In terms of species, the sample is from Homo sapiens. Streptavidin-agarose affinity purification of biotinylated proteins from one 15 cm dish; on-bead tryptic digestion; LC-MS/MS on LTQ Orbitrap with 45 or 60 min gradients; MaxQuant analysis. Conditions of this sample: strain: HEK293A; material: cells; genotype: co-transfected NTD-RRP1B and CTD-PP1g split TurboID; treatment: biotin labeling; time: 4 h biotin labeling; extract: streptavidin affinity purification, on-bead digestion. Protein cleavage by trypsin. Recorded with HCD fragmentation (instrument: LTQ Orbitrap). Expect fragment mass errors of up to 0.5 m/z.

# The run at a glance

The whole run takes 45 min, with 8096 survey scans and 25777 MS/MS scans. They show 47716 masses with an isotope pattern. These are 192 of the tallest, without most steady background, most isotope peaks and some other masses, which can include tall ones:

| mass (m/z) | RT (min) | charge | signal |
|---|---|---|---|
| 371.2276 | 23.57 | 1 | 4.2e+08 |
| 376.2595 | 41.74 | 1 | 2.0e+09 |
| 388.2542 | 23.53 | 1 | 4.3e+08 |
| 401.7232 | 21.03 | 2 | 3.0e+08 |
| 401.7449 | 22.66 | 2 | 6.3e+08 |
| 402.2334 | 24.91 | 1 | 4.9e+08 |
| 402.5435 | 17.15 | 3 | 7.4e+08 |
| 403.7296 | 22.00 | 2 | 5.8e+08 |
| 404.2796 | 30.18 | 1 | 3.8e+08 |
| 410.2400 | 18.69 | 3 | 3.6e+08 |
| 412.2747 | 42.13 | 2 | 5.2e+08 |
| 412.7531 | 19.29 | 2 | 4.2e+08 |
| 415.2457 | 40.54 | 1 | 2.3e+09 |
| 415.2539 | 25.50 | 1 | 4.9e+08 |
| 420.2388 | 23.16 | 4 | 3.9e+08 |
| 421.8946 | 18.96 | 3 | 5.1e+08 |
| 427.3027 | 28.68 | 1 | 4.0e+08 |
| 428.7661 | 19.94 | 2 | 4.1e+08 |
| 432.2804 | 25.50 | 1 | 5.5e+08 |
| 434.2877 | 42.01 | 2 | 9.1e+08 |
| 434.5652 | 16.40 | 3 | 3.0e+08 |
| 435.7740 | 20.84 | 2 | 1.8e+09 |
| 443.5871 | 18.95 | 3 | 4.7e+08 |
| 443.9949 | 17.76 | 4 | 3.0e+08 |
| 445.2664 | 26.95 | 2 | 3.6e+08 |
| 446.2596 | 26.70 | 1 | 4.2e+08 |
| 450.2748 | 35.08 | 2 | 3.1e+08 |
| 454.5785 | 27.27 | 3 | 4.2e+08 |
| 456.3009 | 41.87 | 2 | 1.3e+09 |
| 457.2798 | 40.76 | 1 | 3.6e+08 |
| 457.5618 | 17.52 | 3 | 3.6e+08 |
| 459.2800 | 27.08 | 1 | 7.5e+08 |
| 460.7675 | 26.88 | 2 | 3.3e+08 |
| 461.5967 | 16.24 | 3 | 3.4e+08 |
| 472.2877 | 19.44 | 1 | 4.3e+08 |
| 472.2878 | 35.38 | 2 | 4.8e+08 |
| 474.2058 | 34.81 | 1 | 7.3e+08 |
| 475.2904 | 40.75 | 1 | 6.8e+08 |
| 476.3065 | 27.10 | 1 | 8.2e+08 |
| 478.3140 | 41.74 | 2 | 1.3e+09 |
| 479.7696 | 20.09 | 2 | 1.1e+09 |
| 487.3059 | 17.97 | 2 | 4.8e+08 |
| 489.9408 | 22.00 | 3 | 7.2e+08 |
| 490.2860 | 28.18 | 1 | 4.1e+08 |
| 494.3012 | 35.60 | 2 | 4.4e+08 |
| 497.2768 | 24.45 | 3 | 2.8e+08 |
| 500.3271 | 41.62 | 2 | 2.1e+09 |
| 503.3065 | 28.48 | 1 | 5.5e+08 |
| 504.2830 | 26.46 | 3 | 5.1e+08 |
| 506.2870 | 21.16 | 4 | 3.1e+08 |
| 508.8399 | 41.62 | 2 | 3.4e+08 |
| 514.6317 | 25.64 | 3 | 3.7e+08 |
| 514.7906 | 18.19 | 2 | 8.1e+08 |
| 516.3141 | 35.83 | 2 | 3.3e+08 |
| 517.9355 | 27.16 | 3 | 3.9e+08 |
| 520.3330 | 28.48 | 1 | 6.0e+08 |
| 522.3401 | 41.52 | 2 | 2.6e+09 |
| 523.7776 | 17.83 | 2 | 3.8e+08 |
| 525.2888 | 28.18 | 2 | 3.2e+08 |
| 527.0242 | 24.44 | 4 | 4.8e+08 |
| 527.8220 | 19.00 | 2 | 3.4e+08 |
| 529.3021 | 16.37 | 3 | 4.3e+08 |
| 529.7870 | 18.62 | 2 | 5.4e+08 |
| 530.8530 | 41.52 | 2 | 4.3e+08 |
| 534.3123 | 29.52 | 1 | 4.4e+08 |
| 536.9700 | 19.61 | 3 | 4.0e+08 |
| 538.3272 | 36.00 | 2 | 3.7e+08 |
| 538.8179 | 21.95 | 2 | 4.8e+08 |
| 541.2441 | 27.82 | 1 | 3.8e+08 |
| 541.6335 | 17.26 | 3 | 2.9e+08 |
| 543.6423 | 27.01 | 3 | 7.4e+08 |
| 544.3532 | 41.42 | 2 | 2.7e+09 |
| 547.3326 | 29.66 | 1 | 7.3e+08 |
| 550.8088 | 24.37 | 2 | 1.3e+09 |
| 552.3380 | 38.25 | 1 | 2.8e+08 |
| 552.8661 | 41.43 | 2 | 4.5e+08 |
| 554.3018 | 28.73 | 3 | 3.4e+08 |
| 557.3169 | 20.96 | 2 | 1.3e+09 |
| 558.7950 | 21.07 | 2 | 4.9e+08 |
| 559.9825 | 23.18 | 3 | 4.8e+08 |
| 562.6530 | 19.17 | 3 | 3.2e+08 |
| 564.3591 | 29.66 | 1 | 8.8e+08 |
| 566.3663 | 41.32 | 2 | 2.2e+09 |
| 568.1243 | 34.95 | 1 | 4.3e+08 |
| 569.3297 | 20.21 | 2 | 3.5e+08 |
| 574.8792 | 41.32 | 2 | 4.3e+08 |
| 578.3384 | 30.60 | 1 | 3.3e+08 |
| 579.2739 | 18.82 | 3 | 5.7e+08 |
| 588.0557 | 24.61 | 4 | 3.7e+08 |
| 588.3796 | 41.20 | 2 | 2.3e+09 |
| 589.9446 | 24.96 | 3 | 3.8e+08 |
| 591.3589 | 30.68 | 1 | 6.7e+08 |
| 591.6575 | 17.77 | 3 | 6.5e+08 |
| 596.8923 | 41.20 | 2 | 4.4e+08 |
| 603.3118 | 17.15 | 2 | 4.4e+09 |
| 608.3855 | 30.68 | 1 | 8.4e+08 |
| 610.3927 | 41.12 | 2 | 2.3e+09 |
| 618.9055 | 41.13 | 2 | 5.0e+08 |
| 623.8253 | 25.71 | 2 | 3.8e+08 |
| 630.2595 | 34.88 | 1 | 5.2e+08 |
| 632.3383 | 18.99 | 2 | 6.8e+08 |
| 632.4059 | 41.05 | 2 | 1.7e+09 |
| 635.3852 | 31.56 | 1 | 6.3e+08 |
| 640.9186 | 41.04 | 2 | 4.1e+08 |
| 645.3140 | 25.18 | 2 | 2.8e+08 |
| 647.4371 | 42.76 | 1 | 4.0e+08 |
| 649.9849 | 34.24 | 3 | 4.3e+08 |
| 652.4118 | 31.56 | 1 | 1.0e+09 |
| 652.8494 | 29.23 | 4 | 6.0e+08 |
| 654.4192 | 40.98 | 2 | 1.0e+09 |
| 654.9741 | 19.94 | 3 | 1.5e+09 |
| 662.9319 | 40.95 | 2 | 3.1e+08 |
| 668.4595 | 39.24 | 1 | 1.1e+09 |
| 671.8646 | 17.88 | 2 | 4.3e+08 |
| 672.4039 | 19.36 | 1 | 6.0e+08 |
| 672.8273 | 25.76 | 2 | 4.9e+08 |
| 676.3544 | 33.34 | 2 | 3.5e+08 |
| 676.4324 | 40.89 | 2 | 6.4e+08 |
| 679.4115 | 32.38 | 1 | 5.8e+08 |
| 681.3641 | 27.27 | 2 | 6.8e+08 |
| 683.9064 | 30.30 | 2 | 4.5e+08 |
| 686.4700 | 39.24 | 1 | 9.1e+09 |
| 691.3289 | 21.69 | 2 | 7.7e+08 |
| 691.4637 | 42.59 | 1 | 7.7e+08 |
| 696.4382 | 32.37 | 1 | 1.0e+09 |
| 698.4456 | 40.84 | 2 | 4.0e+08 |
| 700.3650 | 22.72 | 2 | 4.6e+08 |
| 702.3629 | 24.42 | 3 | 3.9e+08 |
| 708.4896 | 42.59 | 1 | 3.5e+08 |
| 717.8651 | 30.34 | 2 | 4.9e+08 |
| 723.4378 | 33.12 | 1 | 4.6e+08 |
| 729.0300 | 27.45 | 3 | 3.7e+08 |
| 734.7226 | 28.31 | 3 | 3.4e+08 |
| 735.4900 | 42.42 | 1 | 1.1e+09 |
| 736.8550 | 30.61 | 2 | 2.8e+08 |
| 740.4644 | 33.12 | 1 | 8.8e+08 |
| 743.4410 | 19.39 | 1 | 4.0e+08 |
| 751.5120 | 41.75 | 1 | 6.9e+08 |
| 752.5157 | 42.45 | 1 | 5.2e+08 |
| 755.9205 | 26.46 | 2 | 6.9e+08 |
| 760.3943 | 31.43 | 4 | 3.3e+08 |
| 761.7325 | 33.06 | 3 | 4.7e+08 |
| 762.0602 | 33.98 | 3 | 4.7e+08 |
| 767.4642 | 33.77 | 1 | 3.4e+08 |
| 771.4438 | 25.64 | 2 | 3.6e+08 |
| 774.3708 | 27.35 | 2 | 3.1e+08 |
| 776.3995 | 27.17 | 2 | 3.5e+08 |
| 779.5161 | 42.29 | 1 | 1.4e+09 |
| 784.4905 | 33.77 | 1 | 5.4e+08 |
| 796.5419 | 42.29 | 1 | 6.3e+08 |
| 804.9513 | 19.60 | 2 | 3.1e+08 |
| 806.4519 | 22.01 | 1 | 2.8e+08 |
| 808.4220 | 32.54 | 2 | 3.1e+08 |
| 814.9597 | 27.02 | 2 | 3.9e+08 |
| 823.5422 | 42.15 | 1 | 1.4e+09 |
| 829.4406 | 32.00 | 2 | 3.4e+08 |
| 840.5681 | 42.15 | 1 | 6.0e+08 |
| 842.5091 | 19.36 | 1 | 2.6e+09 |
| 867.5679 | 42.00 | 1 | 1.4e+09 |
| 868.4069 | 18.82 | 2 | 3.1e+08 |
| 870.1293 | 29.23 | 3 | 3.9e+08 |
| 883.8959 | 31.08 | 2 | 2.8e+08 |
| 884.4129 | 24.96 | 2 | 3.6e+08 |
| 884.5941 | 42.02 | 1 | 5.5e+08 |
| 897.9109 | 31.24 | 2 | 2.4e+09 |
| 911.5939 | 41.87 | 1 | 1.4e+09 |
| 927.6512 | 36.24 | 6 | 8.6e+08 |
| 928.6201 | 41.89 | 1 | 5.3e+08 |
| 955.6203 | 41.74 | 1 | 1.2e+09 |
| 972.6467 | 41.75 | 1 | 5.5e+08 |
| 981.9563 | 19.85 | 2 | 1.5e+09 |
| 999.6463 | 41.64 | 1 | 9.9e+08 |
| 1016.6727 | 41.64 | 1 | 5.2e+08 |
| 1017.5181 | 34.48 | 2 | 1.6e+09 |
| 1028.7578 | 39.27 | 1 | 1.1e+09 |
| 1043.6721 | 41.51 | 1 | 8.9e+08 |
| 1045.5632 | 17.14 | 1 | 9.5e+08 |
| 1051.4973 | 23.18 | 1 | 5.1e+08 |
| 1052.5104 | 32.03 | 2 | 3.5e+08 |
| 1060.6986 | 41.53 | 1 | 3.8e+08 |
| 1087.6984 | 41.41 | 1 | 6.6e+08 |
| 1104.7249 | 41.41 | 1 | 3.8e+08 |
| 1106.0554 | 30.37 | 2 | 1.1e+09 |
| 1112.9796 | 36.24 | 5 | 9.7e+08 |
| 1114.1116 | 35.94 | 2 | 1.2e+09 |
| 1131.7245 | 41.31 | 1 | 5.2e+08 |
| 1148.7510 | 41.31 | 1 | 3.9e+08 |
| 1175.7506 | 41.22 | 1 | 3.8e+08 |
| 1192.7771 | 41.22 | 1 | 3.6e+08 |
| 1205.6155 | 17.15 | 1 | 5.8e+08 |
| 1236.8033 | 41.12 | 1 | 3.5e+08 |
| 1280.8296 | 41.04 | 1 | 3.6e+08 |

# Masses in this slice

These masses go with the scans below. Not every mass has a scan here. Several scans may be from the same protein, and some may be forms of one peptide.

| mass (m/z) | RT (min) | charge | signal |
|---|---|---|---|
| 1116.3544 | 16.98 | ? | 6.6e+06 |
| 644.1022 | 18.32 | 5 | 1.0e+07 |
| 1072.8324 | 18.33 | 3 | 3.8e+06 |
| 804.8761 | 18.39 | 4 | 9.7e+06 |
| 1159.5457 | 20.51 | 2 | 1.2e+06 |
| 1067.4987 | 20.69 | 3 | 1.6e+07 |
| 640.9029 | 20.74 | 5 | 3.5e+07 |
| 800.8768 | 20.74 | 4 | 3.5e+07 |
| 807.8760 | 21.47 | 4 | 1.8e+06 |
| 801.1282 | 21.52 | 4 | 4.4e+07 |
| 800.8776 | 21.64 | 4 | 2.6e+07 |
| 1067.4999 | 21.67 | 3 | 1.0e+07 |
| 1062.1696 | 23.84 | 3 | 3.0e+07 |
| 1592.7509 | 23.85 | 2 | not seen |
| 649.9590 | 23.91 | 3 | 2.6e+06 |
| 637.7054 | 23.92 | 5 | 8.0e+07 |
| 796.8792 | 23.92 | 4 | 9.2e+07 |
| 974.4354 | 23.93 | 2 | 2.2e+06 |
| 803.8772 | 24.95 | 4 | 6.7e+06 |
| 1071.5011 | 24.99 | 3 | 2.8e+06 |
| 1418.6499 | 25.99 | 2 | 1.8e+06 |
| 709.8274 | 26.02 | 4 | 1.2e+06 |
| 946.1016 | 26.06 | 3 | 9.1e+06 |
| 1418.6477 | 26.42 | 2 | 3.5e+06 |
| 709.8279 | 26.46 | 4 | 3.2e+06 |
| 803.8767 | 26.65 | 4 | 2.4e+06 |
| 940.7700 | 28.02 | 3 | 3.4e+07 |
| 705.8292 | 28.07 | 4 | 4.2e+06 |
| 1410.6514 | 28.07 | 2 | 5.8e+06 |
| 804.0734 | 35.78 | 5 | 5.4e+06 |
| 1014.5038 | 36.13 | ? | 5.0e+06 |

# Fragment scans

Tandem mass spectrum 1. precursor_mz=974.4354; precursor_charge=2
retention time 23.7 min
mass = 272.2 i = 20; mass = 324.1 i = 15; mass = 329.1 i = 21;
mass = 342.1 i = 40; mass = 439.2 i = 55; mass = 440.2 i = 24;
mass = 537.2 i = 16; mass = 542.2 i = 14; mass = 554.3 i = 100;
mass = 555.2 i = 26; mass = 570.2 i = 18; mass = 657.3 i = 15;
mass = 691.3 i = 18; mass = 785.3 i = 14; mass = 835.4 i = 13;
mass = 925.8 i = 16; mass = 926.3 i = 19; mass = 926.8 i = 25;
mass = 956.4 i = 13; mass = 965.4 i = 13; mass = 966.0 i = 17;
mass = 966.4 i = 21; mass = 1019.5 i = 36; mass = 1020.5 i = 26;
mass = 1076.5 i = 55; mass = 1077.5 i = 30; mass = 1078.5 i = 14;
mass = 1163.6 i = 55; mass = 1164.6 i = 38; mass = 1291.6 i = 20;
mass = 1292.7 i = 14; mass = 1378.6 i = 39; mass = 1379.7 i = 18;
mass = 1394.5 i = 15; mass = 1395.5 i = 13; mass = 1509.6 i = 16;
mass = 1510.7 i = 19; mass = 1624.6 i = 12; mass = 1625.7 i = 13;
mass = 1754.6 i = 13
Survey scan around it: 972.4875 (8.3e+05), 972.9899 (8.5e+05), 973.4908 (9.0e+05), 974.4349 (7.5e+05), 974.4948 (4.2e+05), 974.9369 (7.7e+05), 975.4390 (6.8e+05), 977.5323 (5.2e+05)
Identified fragments:
ion	m/z
y2+	272.2
b3+	324.1
y3+	329.1
b4+	439.2
y5-NH3+	537.2
a5+	542.2
y5+	554.3
y5+ isotope	555.2
b5+	570.2
b6+	657.3
y6+	691.3
b7+	785.3
y8+	835.4
y18++	925.8
p-H2O++	965.4
y10+	1019.5
y10+ isotope	1020.5
y11+	1076.5
y11+ isotope	1077.5
y12+	1163.6
y12+ isotope	1164.6
y13+	1291.6
y13+ isotope	1292.7
y14+	1378.6
y14+ isotope	1379.7
b14+	1394.5
b14+ isotope	1395.5
y15+	1509.6
y15+ isotope	1510.7
y16+	1624.6
y16+ isotope	1625.7
Putative peptide: PPEDMSQSGPSGSHPQGPR
Chance of being right: 99%
Next best: n/a
Source protein: Ribosomal RNA processing protein 1 homolog B (RRP1B, Q14684)

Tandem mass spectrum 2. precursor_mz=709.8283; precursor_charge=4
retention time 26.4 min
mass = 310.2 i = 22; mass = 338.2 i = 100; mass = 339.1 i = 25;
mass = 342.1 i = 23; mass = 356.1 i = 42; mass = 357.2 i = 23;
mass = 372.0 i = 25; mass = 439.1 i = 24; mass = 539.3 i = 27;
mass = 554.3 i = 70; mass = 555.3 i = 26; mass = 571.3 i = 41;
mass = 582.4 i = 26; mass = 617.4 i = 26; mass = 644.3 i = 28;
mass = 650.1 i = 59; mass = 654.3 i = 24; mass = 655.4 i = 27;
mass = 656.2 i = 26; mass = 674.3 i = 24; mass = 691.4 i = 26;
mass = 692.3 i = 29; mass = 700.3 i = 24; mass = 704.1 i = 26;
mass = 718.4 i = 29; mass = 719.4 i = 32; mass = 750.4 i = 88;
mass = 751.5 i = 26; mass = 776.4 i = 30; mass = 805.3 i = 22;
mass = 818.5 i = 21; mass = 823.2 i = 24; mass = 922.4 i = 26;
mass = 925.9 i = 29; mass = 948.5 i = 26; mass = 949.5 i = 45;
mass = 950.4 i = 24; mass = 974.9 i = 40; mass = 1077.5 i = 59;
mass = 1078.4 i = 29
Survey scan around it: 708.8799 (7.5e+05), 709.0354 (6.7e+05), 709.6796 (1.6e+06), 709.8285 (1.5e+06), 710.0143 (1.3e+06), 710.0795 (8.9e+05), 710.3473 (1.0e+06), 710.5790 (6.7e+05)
Against scan 1, this peptide measures about 888.43 Da heavier. Recurring here: that scan's y5+, y6+ and y18++.
Identified fragments:
ion	m/z
y5+	554.3
y5+ isotope	555.3
y12++	582.4
y19+++	650.1
y6-NH3+	674.3
y6+	691.4
b7+	776.4
y8-NH3+	818.5
y9+	922.4
y18++	925.9
y19++	974.9
Putative peptide: EM(ox)LESAVLPPEDMSQSGPSGSHPQGPR
Chance of being right: 85%
Next best: n/a
Source protein: Ribosomal RNA processing protein 1 homolog B (RRP1B, Q14684)

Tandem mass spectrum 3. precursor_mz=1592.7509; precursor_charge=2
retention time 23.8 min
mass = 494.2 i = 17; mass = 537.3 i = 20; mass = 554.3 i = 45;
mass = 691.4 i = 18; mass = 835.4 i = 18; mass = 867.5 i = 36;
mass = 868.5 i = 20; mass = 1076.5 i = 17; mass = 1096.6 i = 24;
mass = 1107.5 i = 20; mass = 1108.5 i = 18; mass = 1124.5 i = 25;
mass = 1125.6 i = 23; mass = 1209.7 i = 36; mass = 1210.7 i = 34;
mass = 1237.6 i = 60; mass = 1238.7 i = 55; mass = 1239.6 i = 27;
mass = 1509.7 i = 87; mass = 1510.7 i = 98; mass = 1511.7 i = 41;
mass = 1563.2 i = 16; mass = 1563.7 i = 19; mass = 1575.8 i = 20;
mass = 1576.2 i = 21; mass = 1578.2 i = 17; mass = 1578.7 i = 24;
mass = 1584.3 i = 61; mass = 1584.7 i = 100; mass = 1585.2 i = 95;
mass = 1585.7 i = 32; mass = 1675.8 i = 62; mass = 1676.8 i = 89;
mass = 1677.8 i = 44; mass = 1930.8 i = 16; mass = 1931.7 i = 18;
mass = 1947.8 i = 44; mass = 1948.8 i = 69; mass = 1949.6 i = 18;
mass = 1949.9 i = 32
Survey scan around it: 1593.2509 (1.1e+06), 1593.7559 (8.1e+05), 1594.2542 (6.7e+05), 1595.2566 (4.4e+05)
Against scan 1, this peptide measures about 1236.63 Da heavier. Shared peaks include scan 1's y5+, y6+, y8+, y11+ and y15+. Moved by the same mass: scan 1's b4+ to 1675.8 (b15+ here).
Identified fragments:
ion	m/z
b4+	494.2
y5-NH3+	537.3
y5+	554.3
y6+	691.4
y8+	835.4
b7+	867.5
b7+ isotope	868.5
y11+	1076.5
a10+	1096.6
b10-NH3+	1107.5
b10-NH3+ isotope	1108.5
b10+	1124.5
a11+	1209.7
b11+	1237.6
b11+ isotope	1238.7
y15+	1509.7
y15+ isotope	1510.7
b15+	1675.8
y19-NH3+	1930.8
y19-NH3+ isotope	1931.7
y19+	1947.8
Putative peptide: AHREMLESAVLPPEDMSQSGPSGSHPQGPR
Chance of being right: 90%
Next best: n/a
Source protein: Ribosomal RNA processing protein 1 homolog B (RRP1B, Q14684)

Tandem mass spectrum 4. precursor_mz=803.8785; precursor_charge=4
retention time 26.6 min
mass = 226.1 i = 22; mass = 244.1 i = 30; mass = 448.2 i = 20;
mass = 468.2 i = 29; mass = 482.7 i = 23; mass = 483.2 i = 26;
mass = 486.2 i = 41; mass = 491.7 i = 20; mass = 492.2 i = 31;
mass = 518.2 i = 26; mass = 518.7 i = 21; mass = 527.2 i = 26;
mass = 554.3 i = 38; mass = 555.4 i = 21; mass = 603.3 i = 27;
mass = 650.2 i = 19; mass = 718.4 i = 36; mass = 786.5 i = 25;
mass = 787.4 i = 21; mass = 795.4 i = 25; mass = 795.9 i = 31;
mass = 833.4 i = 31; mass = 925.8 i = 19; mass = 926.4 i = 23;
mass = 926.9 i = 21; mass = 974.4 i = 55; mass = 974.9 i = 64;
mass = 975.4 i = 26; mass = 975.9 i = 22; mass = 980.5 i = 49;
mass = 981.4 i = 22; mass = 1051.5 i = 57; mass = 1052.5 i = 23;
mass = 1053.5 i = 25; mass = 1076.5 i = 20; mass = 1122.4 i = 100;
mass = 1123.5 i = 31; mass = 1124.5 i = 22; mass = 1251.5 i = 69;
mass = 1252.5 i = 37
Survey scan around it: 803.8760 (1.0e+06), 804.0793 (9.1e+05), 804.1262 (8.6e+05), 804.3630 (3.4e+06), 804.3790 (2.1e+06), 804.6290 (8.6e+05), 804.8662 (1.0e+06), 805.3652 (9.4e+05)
Identified fragments:
ion	m/z
b7++	448.2
b8++	491.7
b9++	527.2
y5+	554.3
y19+++	650.2
y18++	926.4
y19++	974.9
b9+	1053.5
y11+	1076.5
Putative peptide: (fo)-AHREMLESAVLPPEDMSQSGPSGSHPQGPR
Chance of being right: 20%
Next best: AHREMLES(fo)AVLPPEDMSQSGPSGSHPQGPR (10%)
The site of the modification is ambiguous.
Source protein: Ribosomal RNA processing protein 1 homolog B (RRP1B, Q14684), if the peptide is right

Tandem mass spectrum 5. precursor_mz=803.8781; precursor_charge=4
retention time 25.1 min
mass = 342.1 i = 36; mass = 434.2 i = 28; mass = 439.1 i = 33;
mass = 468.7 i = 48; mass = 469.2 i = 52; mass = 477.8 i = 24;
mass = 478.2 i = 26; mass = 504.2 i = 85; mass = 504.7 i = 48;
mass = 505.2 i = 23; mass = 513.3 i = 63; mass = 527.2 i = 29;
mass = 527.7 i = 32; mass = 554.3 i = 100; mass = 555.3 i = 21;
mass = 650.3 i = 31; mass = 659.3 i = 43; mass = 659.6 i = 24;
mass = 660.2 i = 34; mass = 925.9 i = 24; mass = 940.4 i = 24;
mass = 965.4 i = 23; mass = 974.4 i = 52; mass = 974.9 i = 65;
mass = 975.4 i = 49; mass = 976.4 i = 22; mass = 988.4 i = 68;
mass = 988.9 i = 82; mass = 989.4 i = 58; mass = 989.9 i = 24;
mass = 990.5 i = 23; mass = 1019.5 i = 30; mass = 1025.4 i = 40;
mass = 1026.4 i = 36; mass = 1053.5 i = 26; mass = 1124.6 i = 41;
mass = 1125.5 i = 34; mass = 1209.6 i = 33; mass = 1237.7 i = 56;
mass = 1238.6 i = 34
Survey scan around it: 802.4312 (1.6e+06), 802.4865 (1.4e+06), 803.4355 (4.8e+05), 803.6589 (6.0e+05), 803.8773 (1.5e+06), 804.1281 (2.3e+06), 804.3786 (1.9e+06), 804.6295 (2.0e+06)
Identified fragments: -
Putative peptide: unidentified

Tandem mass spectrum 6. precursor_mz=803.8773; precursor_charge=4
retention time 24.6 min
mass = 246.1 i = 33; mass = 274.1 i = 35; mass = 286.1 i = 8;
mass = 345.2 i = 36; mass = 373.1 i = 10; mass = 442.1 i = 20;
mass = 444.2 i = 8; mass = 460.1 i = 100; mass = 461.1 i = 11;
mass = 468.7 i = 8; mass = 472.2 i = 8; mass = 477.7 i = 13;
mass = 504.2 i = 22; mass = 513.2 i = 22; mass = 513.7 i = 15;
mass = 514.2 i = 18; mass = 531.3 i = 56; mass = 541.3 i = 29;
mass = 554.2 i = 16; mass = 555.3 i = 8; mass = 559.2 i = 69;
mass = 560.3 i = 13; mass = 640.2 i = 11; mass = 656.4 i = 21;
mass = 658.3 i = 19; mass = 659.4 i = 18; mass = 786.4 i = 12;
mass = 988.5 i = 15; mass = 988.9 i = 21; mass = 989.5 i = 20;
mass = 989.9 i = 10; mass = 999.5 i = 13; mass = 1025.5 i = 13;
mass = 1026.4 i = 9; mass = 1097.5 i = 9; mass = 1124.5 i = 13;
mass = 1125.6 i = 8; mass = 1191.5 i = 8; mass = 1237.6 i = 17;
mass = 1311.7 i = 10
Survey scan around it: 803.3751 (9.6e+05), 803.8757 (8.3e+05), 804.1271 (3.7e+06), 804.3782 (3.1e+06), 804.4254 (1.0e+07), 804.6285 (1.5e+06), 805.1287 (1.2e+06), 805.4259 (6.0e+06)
Identified fragments:
ion	m/z
b8++	477.7
b9++ or y15+++	513.2
y5+	554.2
b15+++	559.2
y19++	988.9
b9+	1025.5
b9+ isotope	1026.4
b20++	1097.5
b10+	1124.5
b10+ isotope	1125.6
y12+	1191.5
b11+	1237.6
Putative peptide: AHREMLESAVLPPEDMSQS(fo)GPSGSHPQGPR
Chance of being right: 20%
Next best: AHREMLESAVLPPEDMS(fo)QSGPSGSHPQGPR (5%); AHREMLESAVLPPEDMSQSGPSGS(fo)HPQGPR (5%); AHREMLESAVLPPEDMSQSGPS(fo)GSHPQGPR (5%)
The site of the modification is ambiguous.
Source protein: Ribosomal RNA processing protein 1 homolog B (RRP1B, Q14684), if the peptide is right

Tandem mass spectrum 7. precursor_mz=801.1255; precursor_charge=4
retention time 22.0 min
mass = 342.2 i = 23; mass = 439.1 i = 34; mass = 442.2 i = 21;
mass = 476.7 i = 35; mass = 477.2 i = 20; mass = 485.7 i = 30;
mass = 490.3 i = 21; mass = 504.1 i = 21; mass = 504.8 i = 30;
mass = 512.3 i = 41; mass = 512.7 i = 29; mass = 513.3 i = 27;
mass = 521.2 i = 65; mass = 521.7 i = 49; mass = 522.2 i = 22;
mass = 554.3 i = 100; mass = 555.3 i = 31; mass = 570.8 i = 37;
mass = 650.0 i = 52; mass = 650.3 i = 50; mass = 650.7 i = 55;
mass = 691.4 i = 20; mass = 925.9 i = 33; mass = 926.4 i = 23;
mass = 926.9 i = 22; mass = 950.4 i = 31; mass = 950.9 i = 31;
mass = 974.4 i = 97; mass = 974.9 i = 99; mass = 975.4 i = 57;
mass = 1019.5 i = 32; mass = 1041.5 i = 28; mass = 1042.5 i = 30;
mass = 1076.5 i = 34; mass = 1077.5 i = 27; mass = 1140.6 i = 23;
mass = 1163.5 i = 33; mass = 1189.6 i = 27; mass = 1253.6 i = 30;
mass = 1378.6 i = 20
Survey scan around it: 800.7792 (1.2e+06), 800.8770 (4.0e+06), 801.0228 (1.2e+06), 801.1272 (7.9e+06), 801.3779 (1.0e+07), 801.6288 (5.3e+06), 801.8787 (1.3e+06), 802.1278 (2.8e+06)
Identified fragments:
ion	m/z
y4-H2O+	439.1
b7++	442.2
b4-NH3+	477.2
b8++	485.7
y15+++	504.1
b9++	521.2
y5+	554.3
y5+ isotope	555.3
b10++	570.8
y19+++	650.0
y6+	691.4
y18++	925.9
y19++	974.9
y10+	1019.5
b9+	1041.5
y11+	1076.5
y11+ isotope	1077.5
b10+	1140.6
y12+	1163.5
b11+	1253.6
y14+	1378.6
Putative peptide: AHREM(ox)LESAVLPPEDMSQSGPSGSHPQGPR via the M+1 peak
Chance of being right: 40%
Next best: n/a
Source protein: Ribosomal RNA processing protein 1 homolog B (RRP1B, Q14684), if the peptide is right

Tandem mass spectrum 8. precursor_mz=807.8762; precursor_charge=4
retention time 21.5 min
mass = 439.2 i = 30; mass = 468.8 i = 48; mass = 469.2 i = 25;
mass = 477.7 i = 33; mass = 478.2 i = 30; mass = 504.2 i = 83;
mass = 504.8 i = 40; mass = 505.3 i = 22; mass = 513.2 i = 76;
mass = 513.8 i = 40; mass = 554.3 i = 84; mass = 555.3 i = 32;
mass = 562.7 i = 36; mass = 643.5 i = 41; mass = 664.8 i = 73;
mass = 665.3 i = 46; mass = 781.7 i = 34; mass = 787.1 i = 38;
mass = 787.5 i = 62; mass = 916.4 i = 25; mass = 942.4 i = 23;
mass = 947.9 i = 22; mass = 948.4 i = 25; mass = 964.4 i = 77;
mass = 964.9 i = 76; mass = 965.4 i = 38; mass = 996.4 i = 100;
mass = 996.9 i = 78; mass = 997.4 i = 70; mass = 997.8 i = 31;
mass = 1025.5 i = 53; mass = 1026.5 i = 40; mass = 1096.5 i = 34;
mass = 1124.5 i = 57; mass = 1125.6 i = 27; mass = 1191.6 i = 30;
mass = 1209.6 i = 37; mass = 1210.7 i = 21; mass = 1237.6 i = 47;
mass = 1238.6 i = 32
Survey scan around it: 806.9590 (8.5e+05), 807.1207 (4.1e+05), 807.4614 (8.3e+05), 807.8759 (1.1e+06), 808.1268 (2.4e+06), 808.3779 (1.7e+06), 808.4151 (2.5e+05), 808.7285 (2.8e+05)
Identified fragments:
ion	m/z
y4-H2O+	439.2
b9++	513.2
y5+	554.3
y5+ isotope	555.3
b10++	562.7
y19+++	664.8
y18++	948.4
y19++	996.4
b9+	1025.5
b9+ isotope	1026.5
b10+	1124.5
b10+ isotope	1125.6
y12+	1191.6
b11+	1237.6
b11+ isotope	1238.6
Putative peptide: AHREMLESAVLPPEDM(ox)SQSGPSGS(fo)HPQGPR
Chance of being right: 10%
Next best: AHREMLESAVLPPEDM(ox)SQS(fo)GPSGSHPQGPR (10%); AHREMLESAVLPPEDM(ox)SQSGPS(fo)GSHPQGPR (10%)
The site of the modification is ambiguous.
Source protein: Ribosomal RNA processing protein 1 homolog B (RRP1B, Q14684), if the peptide is right

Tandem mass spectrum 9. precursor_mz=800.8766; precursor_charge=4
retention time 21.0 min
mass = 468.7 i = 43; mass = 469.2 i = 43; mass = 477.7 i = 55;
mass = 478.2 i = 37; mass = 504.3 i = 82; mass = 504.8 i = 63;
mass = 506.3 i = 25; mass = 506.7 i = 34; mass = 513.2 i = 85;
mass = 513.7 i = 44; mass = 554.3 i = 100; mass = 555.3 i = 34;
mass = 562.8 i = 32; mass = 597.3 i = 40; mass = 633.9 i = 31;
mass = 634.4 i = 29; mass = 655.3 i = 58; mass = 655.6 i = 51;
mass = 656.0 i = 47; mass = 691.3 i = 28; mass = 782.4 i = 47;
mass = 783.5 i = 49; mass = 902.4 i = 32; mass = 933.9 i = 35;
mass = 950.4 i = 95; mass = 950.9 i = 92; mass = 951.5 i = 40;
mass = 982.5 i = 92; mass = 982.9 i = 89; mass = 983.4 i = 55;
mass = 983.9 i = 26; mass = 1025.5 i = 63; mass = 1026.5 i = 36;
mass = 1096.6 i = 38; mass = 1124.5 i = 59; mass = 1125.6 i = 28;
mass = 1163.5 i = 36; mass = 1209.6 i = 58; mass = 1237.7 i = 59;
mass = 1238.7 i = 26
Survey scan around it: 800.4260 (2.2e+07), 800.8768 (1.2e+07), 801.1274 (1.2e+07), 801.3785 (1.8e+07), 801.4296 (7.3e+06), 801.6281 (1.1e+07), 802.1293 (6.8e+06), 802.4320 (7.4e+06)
Against scan 3, this peptide measures about 15.99 Da heavier. Shared peaks include that scan's b11+, y5+ and y6+.
Identified fragments:
ion	m/z
b8++	477.7
b9++	513.2
y5+	554.3
y5+ isotope	555.3
b10++	562.8
y19+++	655.6
y6+	691.3
y18++	933.9
y19++	982.5
b9+	1025.5
b9+ isotope	1026.5
b10+ or y22++	1124.5
y12+	1163.5
b11+	1237.7
b11+ isotope	1238.7
Putative peptide: AHREMLESAVLPPEDM(ox)SQSGPSGSHPQGPR
Chance of being right: 90%
Next best: n/a
Source protein: Ribosomal RNA processing protein 1 homolog B (RRP1B, Q14684)

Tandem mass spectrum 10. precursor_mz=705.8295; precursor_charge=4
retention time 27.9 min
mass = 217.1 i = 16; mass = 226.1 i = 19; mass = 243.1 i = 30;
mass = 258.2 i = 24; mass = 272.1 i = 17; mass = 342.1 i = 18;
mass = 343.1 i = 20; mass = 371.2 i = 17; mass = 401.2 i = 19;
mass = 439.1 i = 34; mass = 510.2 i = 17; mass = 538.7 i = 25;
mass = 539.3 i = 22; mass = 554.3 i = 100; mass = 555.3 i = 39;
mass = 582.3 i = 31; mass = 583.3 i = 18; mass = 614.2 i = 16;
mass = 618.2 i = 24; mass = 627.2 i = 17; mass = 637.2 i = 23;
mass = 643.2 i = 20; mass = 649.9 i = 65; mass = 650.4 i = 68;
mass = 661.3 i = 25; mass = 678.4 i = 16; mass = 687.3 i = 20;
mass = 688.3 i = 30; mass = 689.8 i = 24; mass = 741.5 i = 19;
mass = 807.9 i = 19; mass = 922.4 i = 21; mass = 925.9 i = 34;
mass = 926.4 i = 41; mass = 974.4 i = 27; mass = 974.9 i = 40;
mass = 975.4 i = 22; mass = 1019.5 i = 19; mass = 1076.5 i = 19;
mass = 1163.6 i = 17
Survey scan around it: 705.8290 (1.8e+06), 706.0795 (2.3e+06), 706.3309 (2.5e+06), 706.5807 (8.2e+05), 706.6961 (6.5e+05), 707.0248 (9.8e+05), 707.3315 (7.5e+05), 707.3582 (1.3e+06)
Compared with scan 2, this peptide measures about 16.00 Da lighter. Recurring here: that scan's y5+, y9+, y12++, y18++, y19++ and y19+++.
Identified fragments:
ion	m/z
b2-H2O+	243.1
y2+	272.1
y4-H2O+	439.1
y10++	510.2
y11++	538.7
y5+	554.3
y5+ isotope	555.3
y12++	582.3
b6-H2O+	643.2
y19+++	650.4
b6+	661.3
y14++	689.8
y9+	922.4
y18++	926.4
y19++	974.9
y10+	1019.5
y11+	1076.5
y12+	1163.6
Putative peptide: EMLESAVLPPEDMSQSGPSGSHPQGPR
Chance of being right: 90%
Next best: n/a
Source protein: Ribosomal RNA processing protein 1 homolog B (RRP1B, Q14684)

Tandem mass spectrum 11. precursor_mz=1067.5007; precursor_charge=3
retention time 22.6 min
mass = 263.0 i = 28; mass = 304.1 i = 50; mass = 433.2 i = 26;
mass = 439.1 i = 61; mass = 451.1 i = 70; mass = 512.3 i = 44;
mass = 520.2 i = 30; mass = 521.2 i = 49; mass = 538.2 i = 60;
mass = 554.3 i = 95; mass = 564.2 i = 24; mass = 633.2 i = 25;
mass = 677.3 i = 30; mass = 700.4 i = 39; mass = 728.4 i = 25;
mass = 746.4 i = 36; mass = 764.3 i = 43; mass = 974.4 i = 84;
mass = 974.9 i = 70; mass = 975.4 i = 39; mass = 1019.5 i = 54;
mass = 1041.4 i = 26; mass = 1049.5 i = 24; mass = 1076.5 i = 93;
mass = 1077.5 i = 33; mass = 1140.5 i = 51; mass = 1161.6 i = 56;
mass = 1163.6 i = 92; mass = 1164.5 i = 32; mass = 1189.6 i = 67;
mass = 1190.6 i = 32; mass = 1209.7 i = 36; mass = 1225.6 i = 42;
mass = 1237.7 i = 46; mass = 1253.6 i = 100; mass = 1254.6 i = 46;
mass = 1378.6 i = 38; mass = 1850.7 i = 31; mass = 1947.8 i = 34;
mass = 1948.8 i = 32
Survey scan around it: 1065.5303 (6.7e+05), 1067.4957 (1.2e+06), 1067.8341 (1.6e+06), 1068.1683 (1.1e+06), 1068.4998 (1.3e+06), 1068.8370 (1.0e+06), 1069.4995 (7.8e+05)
Compared with scan 3, this peptide measures about 15.99 Da heavier. Recurring here: scan 3's y5+, y11+ and y19+. Moved by the same mass: scan 3's b10+ to 1140.5, b11+ to 1253.6.
Identified fragments:
ion	m/z
b7-H2O++	433.2
y4-H2O+	439.1
b9++	521.2
y5+	554.3
b20+++	728.4
y19++	974.4
y10+	1019.5
b9+	1041.4
y11+	1076.5
y11+ isotope	1077.5
b10+	1140.5
y12+	1163.6
y12+ isotope	1164.5
b11+	1253.6
b11+ isotope	1254.6
y14+	1378.6
y18+	1850.7
y19+	1947.8
y19+ isotope	1948.8
Putative peptide: AHREM(ox)LESAVLPPEDMSQSGPSGSHPQGPR
Chance of being right: 90%
Next best: n/a
Source protein: Ribosomal RNA processing protein 1 homolog B (RRP1B, Q14684)

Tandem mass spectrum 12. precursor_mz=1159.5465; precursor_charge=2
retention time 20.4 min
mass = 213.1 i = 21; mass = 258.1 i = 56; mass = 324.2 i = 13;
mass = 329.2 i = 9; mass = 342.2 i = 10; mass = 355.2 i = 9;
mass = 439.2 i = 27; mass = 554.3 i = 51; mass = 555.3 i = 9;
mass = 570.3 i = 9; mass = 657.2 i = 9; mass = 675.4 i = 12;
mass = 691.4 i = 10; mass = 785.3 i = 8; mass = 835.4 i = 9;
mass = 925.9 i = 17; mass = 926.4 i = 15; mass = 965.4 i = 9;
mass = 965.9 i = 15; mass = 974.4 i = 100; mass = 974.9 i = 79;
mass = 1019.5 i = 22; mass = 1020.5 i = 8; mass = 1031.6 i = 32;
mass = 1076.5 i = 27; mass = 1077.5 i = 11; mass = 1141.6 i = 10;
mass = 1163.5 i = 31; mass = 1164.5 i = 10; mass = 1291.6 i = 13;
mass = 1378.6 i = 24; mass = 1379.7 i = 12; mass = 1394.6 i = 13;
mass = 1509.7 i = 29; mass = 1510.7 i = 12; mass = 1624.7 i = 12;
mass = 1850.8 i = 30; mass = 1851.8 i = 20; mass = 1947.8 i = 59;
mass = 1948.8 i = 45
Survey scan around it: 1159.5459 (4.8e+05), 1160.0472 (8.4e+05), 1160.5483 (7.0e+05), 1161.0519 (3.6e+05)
Compared with scan 1, this peptide measures about 370.22 Da heavier. The peaks in common include that scan's y10+, y11+, y12+, y13+, y14+, y15+, y16+ and y18++.
Identified fragments:
ion	m/z
b3+	258.1
y3+	329.2
y4-H2O+	439.2
y5+	554.3
y5+ isotope	555.3
y6+	691.4
y8+	835.4
y18++	925.9
y19-H2O++	965.4
y19++	974.4
y10+	1019.5
y10+ isotope	1020.5
y11+	1076.5
y11+ isotope	1077.5
y12+	1163.5
y12+ isotope	1164.5
y13+	1291.6
y14+	1378.6
y14+ isotope	1379.7
y15+	1509.7
y15+ isotope	1510.7
y16+	1624.7
y18+	1850.8
y18+ isotope	1851.8
y19+	1947.8
y19+ isotope	1948.8
Putative peptide: SAVLPPEDMSQSGPSGSHPQGPR
Chance of being right: 99%
Next best: n/a
Source protein: Ribosomal RNA processing protein 1 homolog B (RRP1B, Q14684)

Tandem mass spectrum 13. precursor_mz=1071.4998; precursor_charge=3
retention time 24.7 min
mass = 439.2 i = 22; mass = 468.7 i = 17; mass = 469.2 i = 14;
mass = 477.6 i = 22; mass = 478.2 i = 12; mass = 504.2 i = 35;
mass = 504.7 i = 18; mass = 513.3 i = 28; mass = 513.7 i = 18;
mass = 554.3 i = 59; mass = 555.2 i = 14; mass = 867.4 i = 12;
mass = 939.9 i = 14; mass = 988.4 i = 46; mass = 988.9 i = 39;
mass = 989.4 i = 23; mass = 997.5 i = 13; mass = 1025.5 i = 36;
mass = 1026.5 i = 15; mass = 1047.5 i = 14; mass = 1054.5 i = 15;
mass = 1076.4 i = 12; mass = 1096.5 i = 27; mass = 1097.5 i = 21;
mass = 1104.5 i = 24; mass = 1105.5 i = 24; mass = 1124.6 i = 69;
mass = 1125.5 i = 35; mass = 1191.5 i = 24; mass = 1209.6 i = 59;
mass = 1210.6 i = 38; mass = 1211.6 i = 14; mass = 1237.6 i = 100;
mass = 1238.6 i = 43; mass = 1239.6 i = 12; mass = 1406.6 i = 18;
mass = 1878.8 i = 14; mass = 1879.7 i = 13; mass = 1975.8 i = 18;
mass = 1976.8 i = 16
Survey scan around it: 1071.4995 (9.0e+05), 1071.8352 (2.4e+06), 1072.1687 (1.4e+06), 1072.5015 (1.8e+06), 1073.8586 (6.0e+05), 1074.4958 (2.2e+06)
Identified fragments:
ion	m/z
y4-H2O+	439.2
b8-H2O++	468.7
b8++	477.6
b9++ or y15+++	513.3
y5+	554.3
y5+ isotope	555.2
b7+	867.4
y18++	939.9
y19++	988.4
a9+	997.5
b9+	1025.5
b9+ isotope	1026.5
y10+	1047.5
a10+	1096.5
y11+	1104.5
b10+	1124.6
b10+ isotope	1125.5
y12+	1191.5
b11+	1237.6
b11+ isotope	1238.6
y14+	1406.6
y18+	1878.8
y18+ isotope	1879.7
y19+	1975.8
y19+ isotope	1976.8
Putative peptide: AHREMLESAVLPPEDMSQSGPS(fo)GSHPQGPR
Chance of being right: 15%
Next best: AHREMLESAVLPPEDMSQSGPSGS(fo)HPQGPR (15%); AHREMLESAVLPPEDMSQS(fo)GPSGSHPQGPR (10%)
The site of the modification is ambiguous.
Source protein: Ribosomal RNA processing protein 1 homolog B (RRP1B, Q14684), if the peptide is right

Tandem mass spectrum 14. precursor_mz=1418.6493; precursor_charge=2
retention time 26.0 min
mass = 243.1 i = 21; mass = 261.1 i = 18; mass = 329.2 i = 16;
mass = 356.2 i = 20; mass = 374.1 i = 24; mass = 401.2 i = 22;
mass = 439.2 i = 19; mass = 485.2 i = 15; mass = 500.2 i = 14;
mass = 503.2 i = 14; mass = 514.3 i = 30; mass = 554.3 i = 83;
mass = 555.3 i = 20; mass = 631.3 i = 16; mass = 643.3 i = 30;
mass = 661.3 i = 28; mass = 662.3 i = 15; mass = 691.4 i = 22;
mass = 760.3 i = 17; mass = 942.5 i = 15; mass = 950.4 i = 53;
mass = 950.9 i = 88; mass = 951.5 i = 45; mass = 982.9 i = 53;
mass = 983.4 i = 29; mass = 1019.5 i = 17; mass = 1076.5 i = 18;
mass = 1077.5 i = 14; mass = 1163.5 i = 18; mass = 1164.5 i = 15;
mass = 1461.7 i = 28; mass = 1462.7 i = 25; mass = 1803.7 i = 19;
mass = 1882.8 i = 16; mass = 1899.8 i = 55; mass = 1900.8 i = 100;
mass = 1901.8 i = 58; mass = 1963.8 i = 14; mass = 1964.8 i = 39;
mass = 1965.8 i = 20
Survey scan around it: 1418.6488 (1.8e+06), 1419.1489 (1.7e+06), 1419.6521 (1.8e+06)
Compared with scan 10, this peptide measures about 16.00 Da heavier. Recurring here: that scan's b6+, y5+, y10+, y11+ and y12+. Moved by the same mass, divided by the ion's charge: that scan's y19++ to 982.9.
Identified fragments:
ion	m/z
b2-H2O+	243.1
b2+	261.1
y3+	329.2
b3-H2O+	356.2
b3+	374.1
y4-H2O+	439.2
b4-H2O+	485.2
b4+	503.2
y5+	554.3
y5+ isotope	555.3
b6-H2O+	643.3
b6+	661.3
b6+ isotope	662.3
y6+	691.4
b7+	760.3
a9+	942.5
y19++	982.9
y10+	1019.5
y11+	1076.5
y11+ isotope	1077.5
y12+	1163.5
y12+ isotope	1164.5
y19+	1963.8
Putative peptide: EMLESAVLPPEDM(ox)SQSGPSGSHPQGPR
Chance of being right: 90%
Next best: n/a
Source protein: Ribosomal RNA processing protein 1 homolog B (RRP1B, Q14684)

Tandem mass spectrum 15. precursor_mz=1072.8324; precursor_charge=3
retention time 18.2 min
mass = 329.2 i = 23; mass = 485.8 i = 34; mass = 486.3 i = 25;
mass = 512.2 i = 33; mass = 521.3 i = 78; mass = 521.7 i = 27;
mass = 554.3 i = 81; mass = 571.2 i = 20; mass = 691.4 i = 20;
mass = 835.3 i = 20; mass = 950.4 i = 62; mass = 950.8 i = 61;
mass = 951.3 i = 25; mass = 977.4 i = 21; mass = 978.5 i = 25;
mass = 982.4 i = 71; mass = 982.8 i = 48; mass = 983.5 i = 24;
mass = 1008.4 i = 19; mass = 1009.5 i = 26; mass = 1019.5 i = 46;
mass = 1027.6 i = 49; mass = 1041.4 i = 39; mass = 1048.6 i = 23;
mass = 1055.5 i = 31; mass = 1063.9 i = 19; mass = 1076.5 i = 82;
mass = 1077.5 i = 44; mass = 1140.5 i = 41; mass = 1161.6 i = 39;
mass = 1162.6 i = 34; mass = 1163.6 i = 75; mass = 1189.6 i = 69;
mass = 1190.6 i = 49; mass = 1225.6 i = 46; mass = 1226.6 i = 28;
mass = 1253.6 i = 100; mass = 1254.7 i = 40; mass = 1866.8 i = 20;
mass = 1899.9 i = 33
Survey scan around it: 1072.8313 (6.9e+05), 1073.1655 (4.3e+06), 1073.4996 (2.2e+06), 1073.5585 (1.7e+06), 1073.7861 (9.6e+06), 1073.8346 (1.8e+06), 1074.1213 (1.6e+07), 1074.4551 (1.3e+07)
Against scan 11, the neutral mass is about 16.00 Da heavier. Recurring here: scan 11's b9+, b9++, b10+, b11+, y5+, y10+, y11+ and y12+. Moved by the same mass, divided by the ion's charge: that scan's y18+ to 1866.8, y19++ to 982.4.
Identified fragments:
ion	m/z
y3+	329.2
b8++	485.8
b9++	521.3
y5+	554.3
b10++	571.2
y6+	691.4
y8+	835.3
y19++	982.4
y10+	1019.5
b18++	1027.6
b9+	1041.4
y11+	1076.5
y11+ isotope	1077.5
b10+	1140.5
y12+	1163.6
a11+	1225.6
b11+	1253.6
b11+ isotope	1254.7
y18+	1866.8
Putative peptide: AHREM(ox)LESAVLPPEDM(ox)SQSGPSGSHPQGPR
Chance of being right: 90%
Next best: n/a
Source protein: Ribosomal RNA processing protein 1 homolog B (RRP1B, Q14684)

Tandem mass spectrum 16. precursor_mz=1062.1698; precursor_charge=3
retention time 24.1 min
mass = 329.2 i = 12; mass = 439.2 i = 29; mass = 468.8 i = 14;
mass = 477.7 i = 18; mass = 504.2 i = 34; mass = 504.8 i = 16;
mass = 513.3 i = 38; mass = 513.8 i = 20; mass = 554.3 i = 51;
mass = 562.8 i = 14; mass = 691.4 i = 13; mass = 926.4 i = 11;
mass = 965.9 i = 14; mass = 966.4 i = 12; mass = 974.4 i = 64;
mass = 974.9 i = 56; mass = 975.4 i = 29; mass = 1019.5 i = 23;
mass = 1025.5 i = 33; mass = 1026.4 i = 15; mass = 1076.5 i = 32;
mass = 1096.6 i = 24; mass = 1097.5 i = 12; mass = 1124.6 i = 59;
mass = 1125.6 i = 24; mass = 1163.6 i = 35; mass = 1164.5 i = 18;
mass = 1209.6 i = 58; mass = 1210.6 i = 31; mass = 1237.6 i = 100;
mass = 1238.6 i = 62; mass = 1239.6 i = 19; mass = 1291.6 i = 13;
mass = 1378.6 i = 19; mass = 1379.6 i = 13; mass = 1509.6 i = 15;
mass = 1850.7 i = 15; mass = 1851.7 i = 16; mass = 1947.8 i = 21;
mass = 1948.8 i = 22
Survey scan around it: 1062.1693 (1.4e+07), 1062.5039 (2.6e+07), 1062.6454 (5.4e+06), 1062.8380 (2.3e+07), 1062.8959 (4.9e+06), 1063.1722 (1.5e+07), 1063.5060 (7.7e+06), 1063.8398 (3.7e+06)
Same neutral mass as scan 3, in a different charge state and at about the same time. Recurring here: that scan's b10+, b11+, y5+, y6+, y11+, y15+ and y19+.
Identified fragments:
ion	m/z
y3+	329.2
y4-H2O+	439.2
b8-H2O++	468.8
b8++	477.7
y15+++	504.2
b9++	513.3
y5+	554.3
b10++	562.8
y6+	691.4
y19++	974.4
y10+	1019.5
b9+	1025.5
b9+ isotope	1026.4
y11+	1076.5
a10+	1096.6
b10+	1124.6
b10+ isotope	1125.6
y12+	1163.6
y12+ isotope	1164.5
a11+	1209.6
b11+	1237.6
b11+ isotope	1238.6
y13+	1291.6
y14+	1378.6
y14+ isotope	1379.6
y15+	1509.6
y18+	1850.7
y18+ isotope	1851.7
y19+	1947.8
y19+ isotope	1948.8
Putative peptide: AHREMLESAVLPPEDMSQSGPSGSHPQGPR
Chance of being right: 90%
Next best: n/a
Source protein: Ribosomal RNA processing protein 1 homolog B (RRP1B, Q14684)

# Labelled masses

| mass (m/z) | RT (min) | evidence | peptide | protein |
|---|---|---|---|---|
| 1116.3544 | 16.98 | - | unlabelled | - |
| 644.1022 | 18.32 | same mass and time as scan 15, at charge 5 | AHREM(ox)LESAVLPPEDM(ox)SQSGPSGSHPQGPR | RRP1B |
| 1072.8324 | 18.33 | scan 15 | AHREM(ox)LESAVLPPEDM(ox)SQSGPSGSHPQGPR | RRP1B |
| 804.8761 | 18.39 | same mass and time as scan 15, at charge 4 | AHREM(ox)LESAVLPPEDM(ox)SQSGPSGSHPQGPR | RRP1B |
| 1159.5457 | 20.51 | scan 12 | SAVLPPEDMSQSGPSGSHPQGPR | RRP1B |
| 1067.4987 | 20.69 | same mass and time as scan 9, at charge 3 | AHREMLESAVLPPEDM(ox)SQSGPSGSHPQGPR | RRP1B |
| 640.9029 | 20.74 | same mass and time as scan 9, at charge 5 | AHREMLESAVLPPEDM(ox)SQSGPSGSHPQGPR | RRP1B |
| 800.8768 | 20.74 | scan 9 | AHREMLESAVLPPEDM(ox)SQSGPSGSHPQGPR | RRP1B |
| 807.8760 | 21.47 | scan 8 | AHREMLESAVLPPEDM(ox)SQSGPSGS(fo)HPQGPR (only a guess) | RRP1B, if the peptide is right |
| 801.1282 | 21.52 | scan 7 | AHREM(ox)LESAVLPPEDMSQSGPSGSHPQGPR via the M+1 peak (only a guess) | RRP1B, if the peptide is right |
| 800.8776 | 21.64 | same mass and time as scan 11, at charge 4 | AHREM(ox)LESAVLPPEDMSQSGPSGSHPQGPR | RRP1B |
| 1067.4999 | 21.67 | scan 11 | AHREM(ox)LESAVLPPEDMSQSGPSGSHPQGPR | RRP1B |
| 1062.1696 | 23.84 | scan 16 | AHREMLESAVLPPEDMSQSGPSGSHPQGPR | RRP1B |
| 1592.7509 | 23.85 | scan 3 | AHREMLESAVLPPEDMSQSGPSGSHPQGPR | RRP1B |
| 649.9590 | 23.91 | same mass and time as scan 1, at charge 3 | PPEDMSQSGPSGSHPQGPR | RRP1B |
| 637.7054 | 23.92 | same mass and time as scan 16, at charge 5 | AHREMLESAVLPPEDMSQSGPSGSHPQGPR | RRP1B |
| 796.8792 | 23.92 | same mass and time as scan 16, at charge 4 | AHREMLESAVLPPEDMSQSGPSGSHPQGPR | RRP1B |
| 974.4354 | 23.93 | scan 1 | PPEDMSQSGPSGSHPQGPR | RRP1B |
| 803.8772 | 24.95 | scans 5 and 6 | AHREMLESAVLPPEDMSQS(fo)GPSGSHPQGPR (only a guess) | RRP1B, if the peptide is right |
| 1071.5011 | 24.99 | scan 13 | AHREMLESAVLPPEDMSQSGPS(fo)GSHPQGPR (only a guess) | RRP1B, if the peptide is right |
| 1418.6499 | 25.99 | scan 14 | EMLESAVLPPEDM(ox)SQSGPSGSHPQGPR | RRP1B |
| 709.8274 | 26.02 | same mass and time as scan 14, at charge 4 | EMLESAVLPPEDM(ox)SQSGPSGSHPQGPR | RRP1B |
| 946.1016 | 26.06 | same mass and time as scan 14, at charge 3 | EMLESAVLPPEDM(ox)SQSGPSGSHPQGPR | RRP1B |
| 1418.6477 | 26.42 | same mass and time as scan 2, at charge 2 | EM(ox)LESAVLPPEDMSQSGPSGSHPQGPR | RRP1B |
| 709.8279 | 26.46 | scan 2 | EM(ox)LESAVLPPEDMSQSGPSGSHPQGPR | RRP1B |
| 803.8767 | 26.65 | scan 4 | (fo)-AHREMLESAVLPPEDMSQSGPSGSHPQGPR (only a guess) | RRP1B, if the peptide is right |
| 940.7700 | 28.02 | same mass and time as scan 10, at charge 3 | EMLESAVLPPEDMSQSGPSGSHPQGPR | RRP1B |
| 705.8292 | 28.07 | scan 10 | EMLESAVLPPEDMSQSGPSGSHPQGPR | RRP1B |
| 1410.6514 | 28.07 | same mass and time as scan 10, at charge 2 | EMLESAVLPPEDMSQSGPSGSHPQGPR | RRP1B |
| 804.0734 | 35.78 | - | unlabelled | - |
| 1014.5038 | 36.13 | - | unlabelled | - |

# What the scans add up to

- Scans 1, 2, 3, 9, 10, 11, 12, 14, 15 and 16: 4 peptides of Ribosomal RNA processing protein 1 homolog B (RRP1B, Q14684). These scans cover residues 482-511 of its 758 residues. Scans 4, 6, 7, 8 and 13 may belong here too.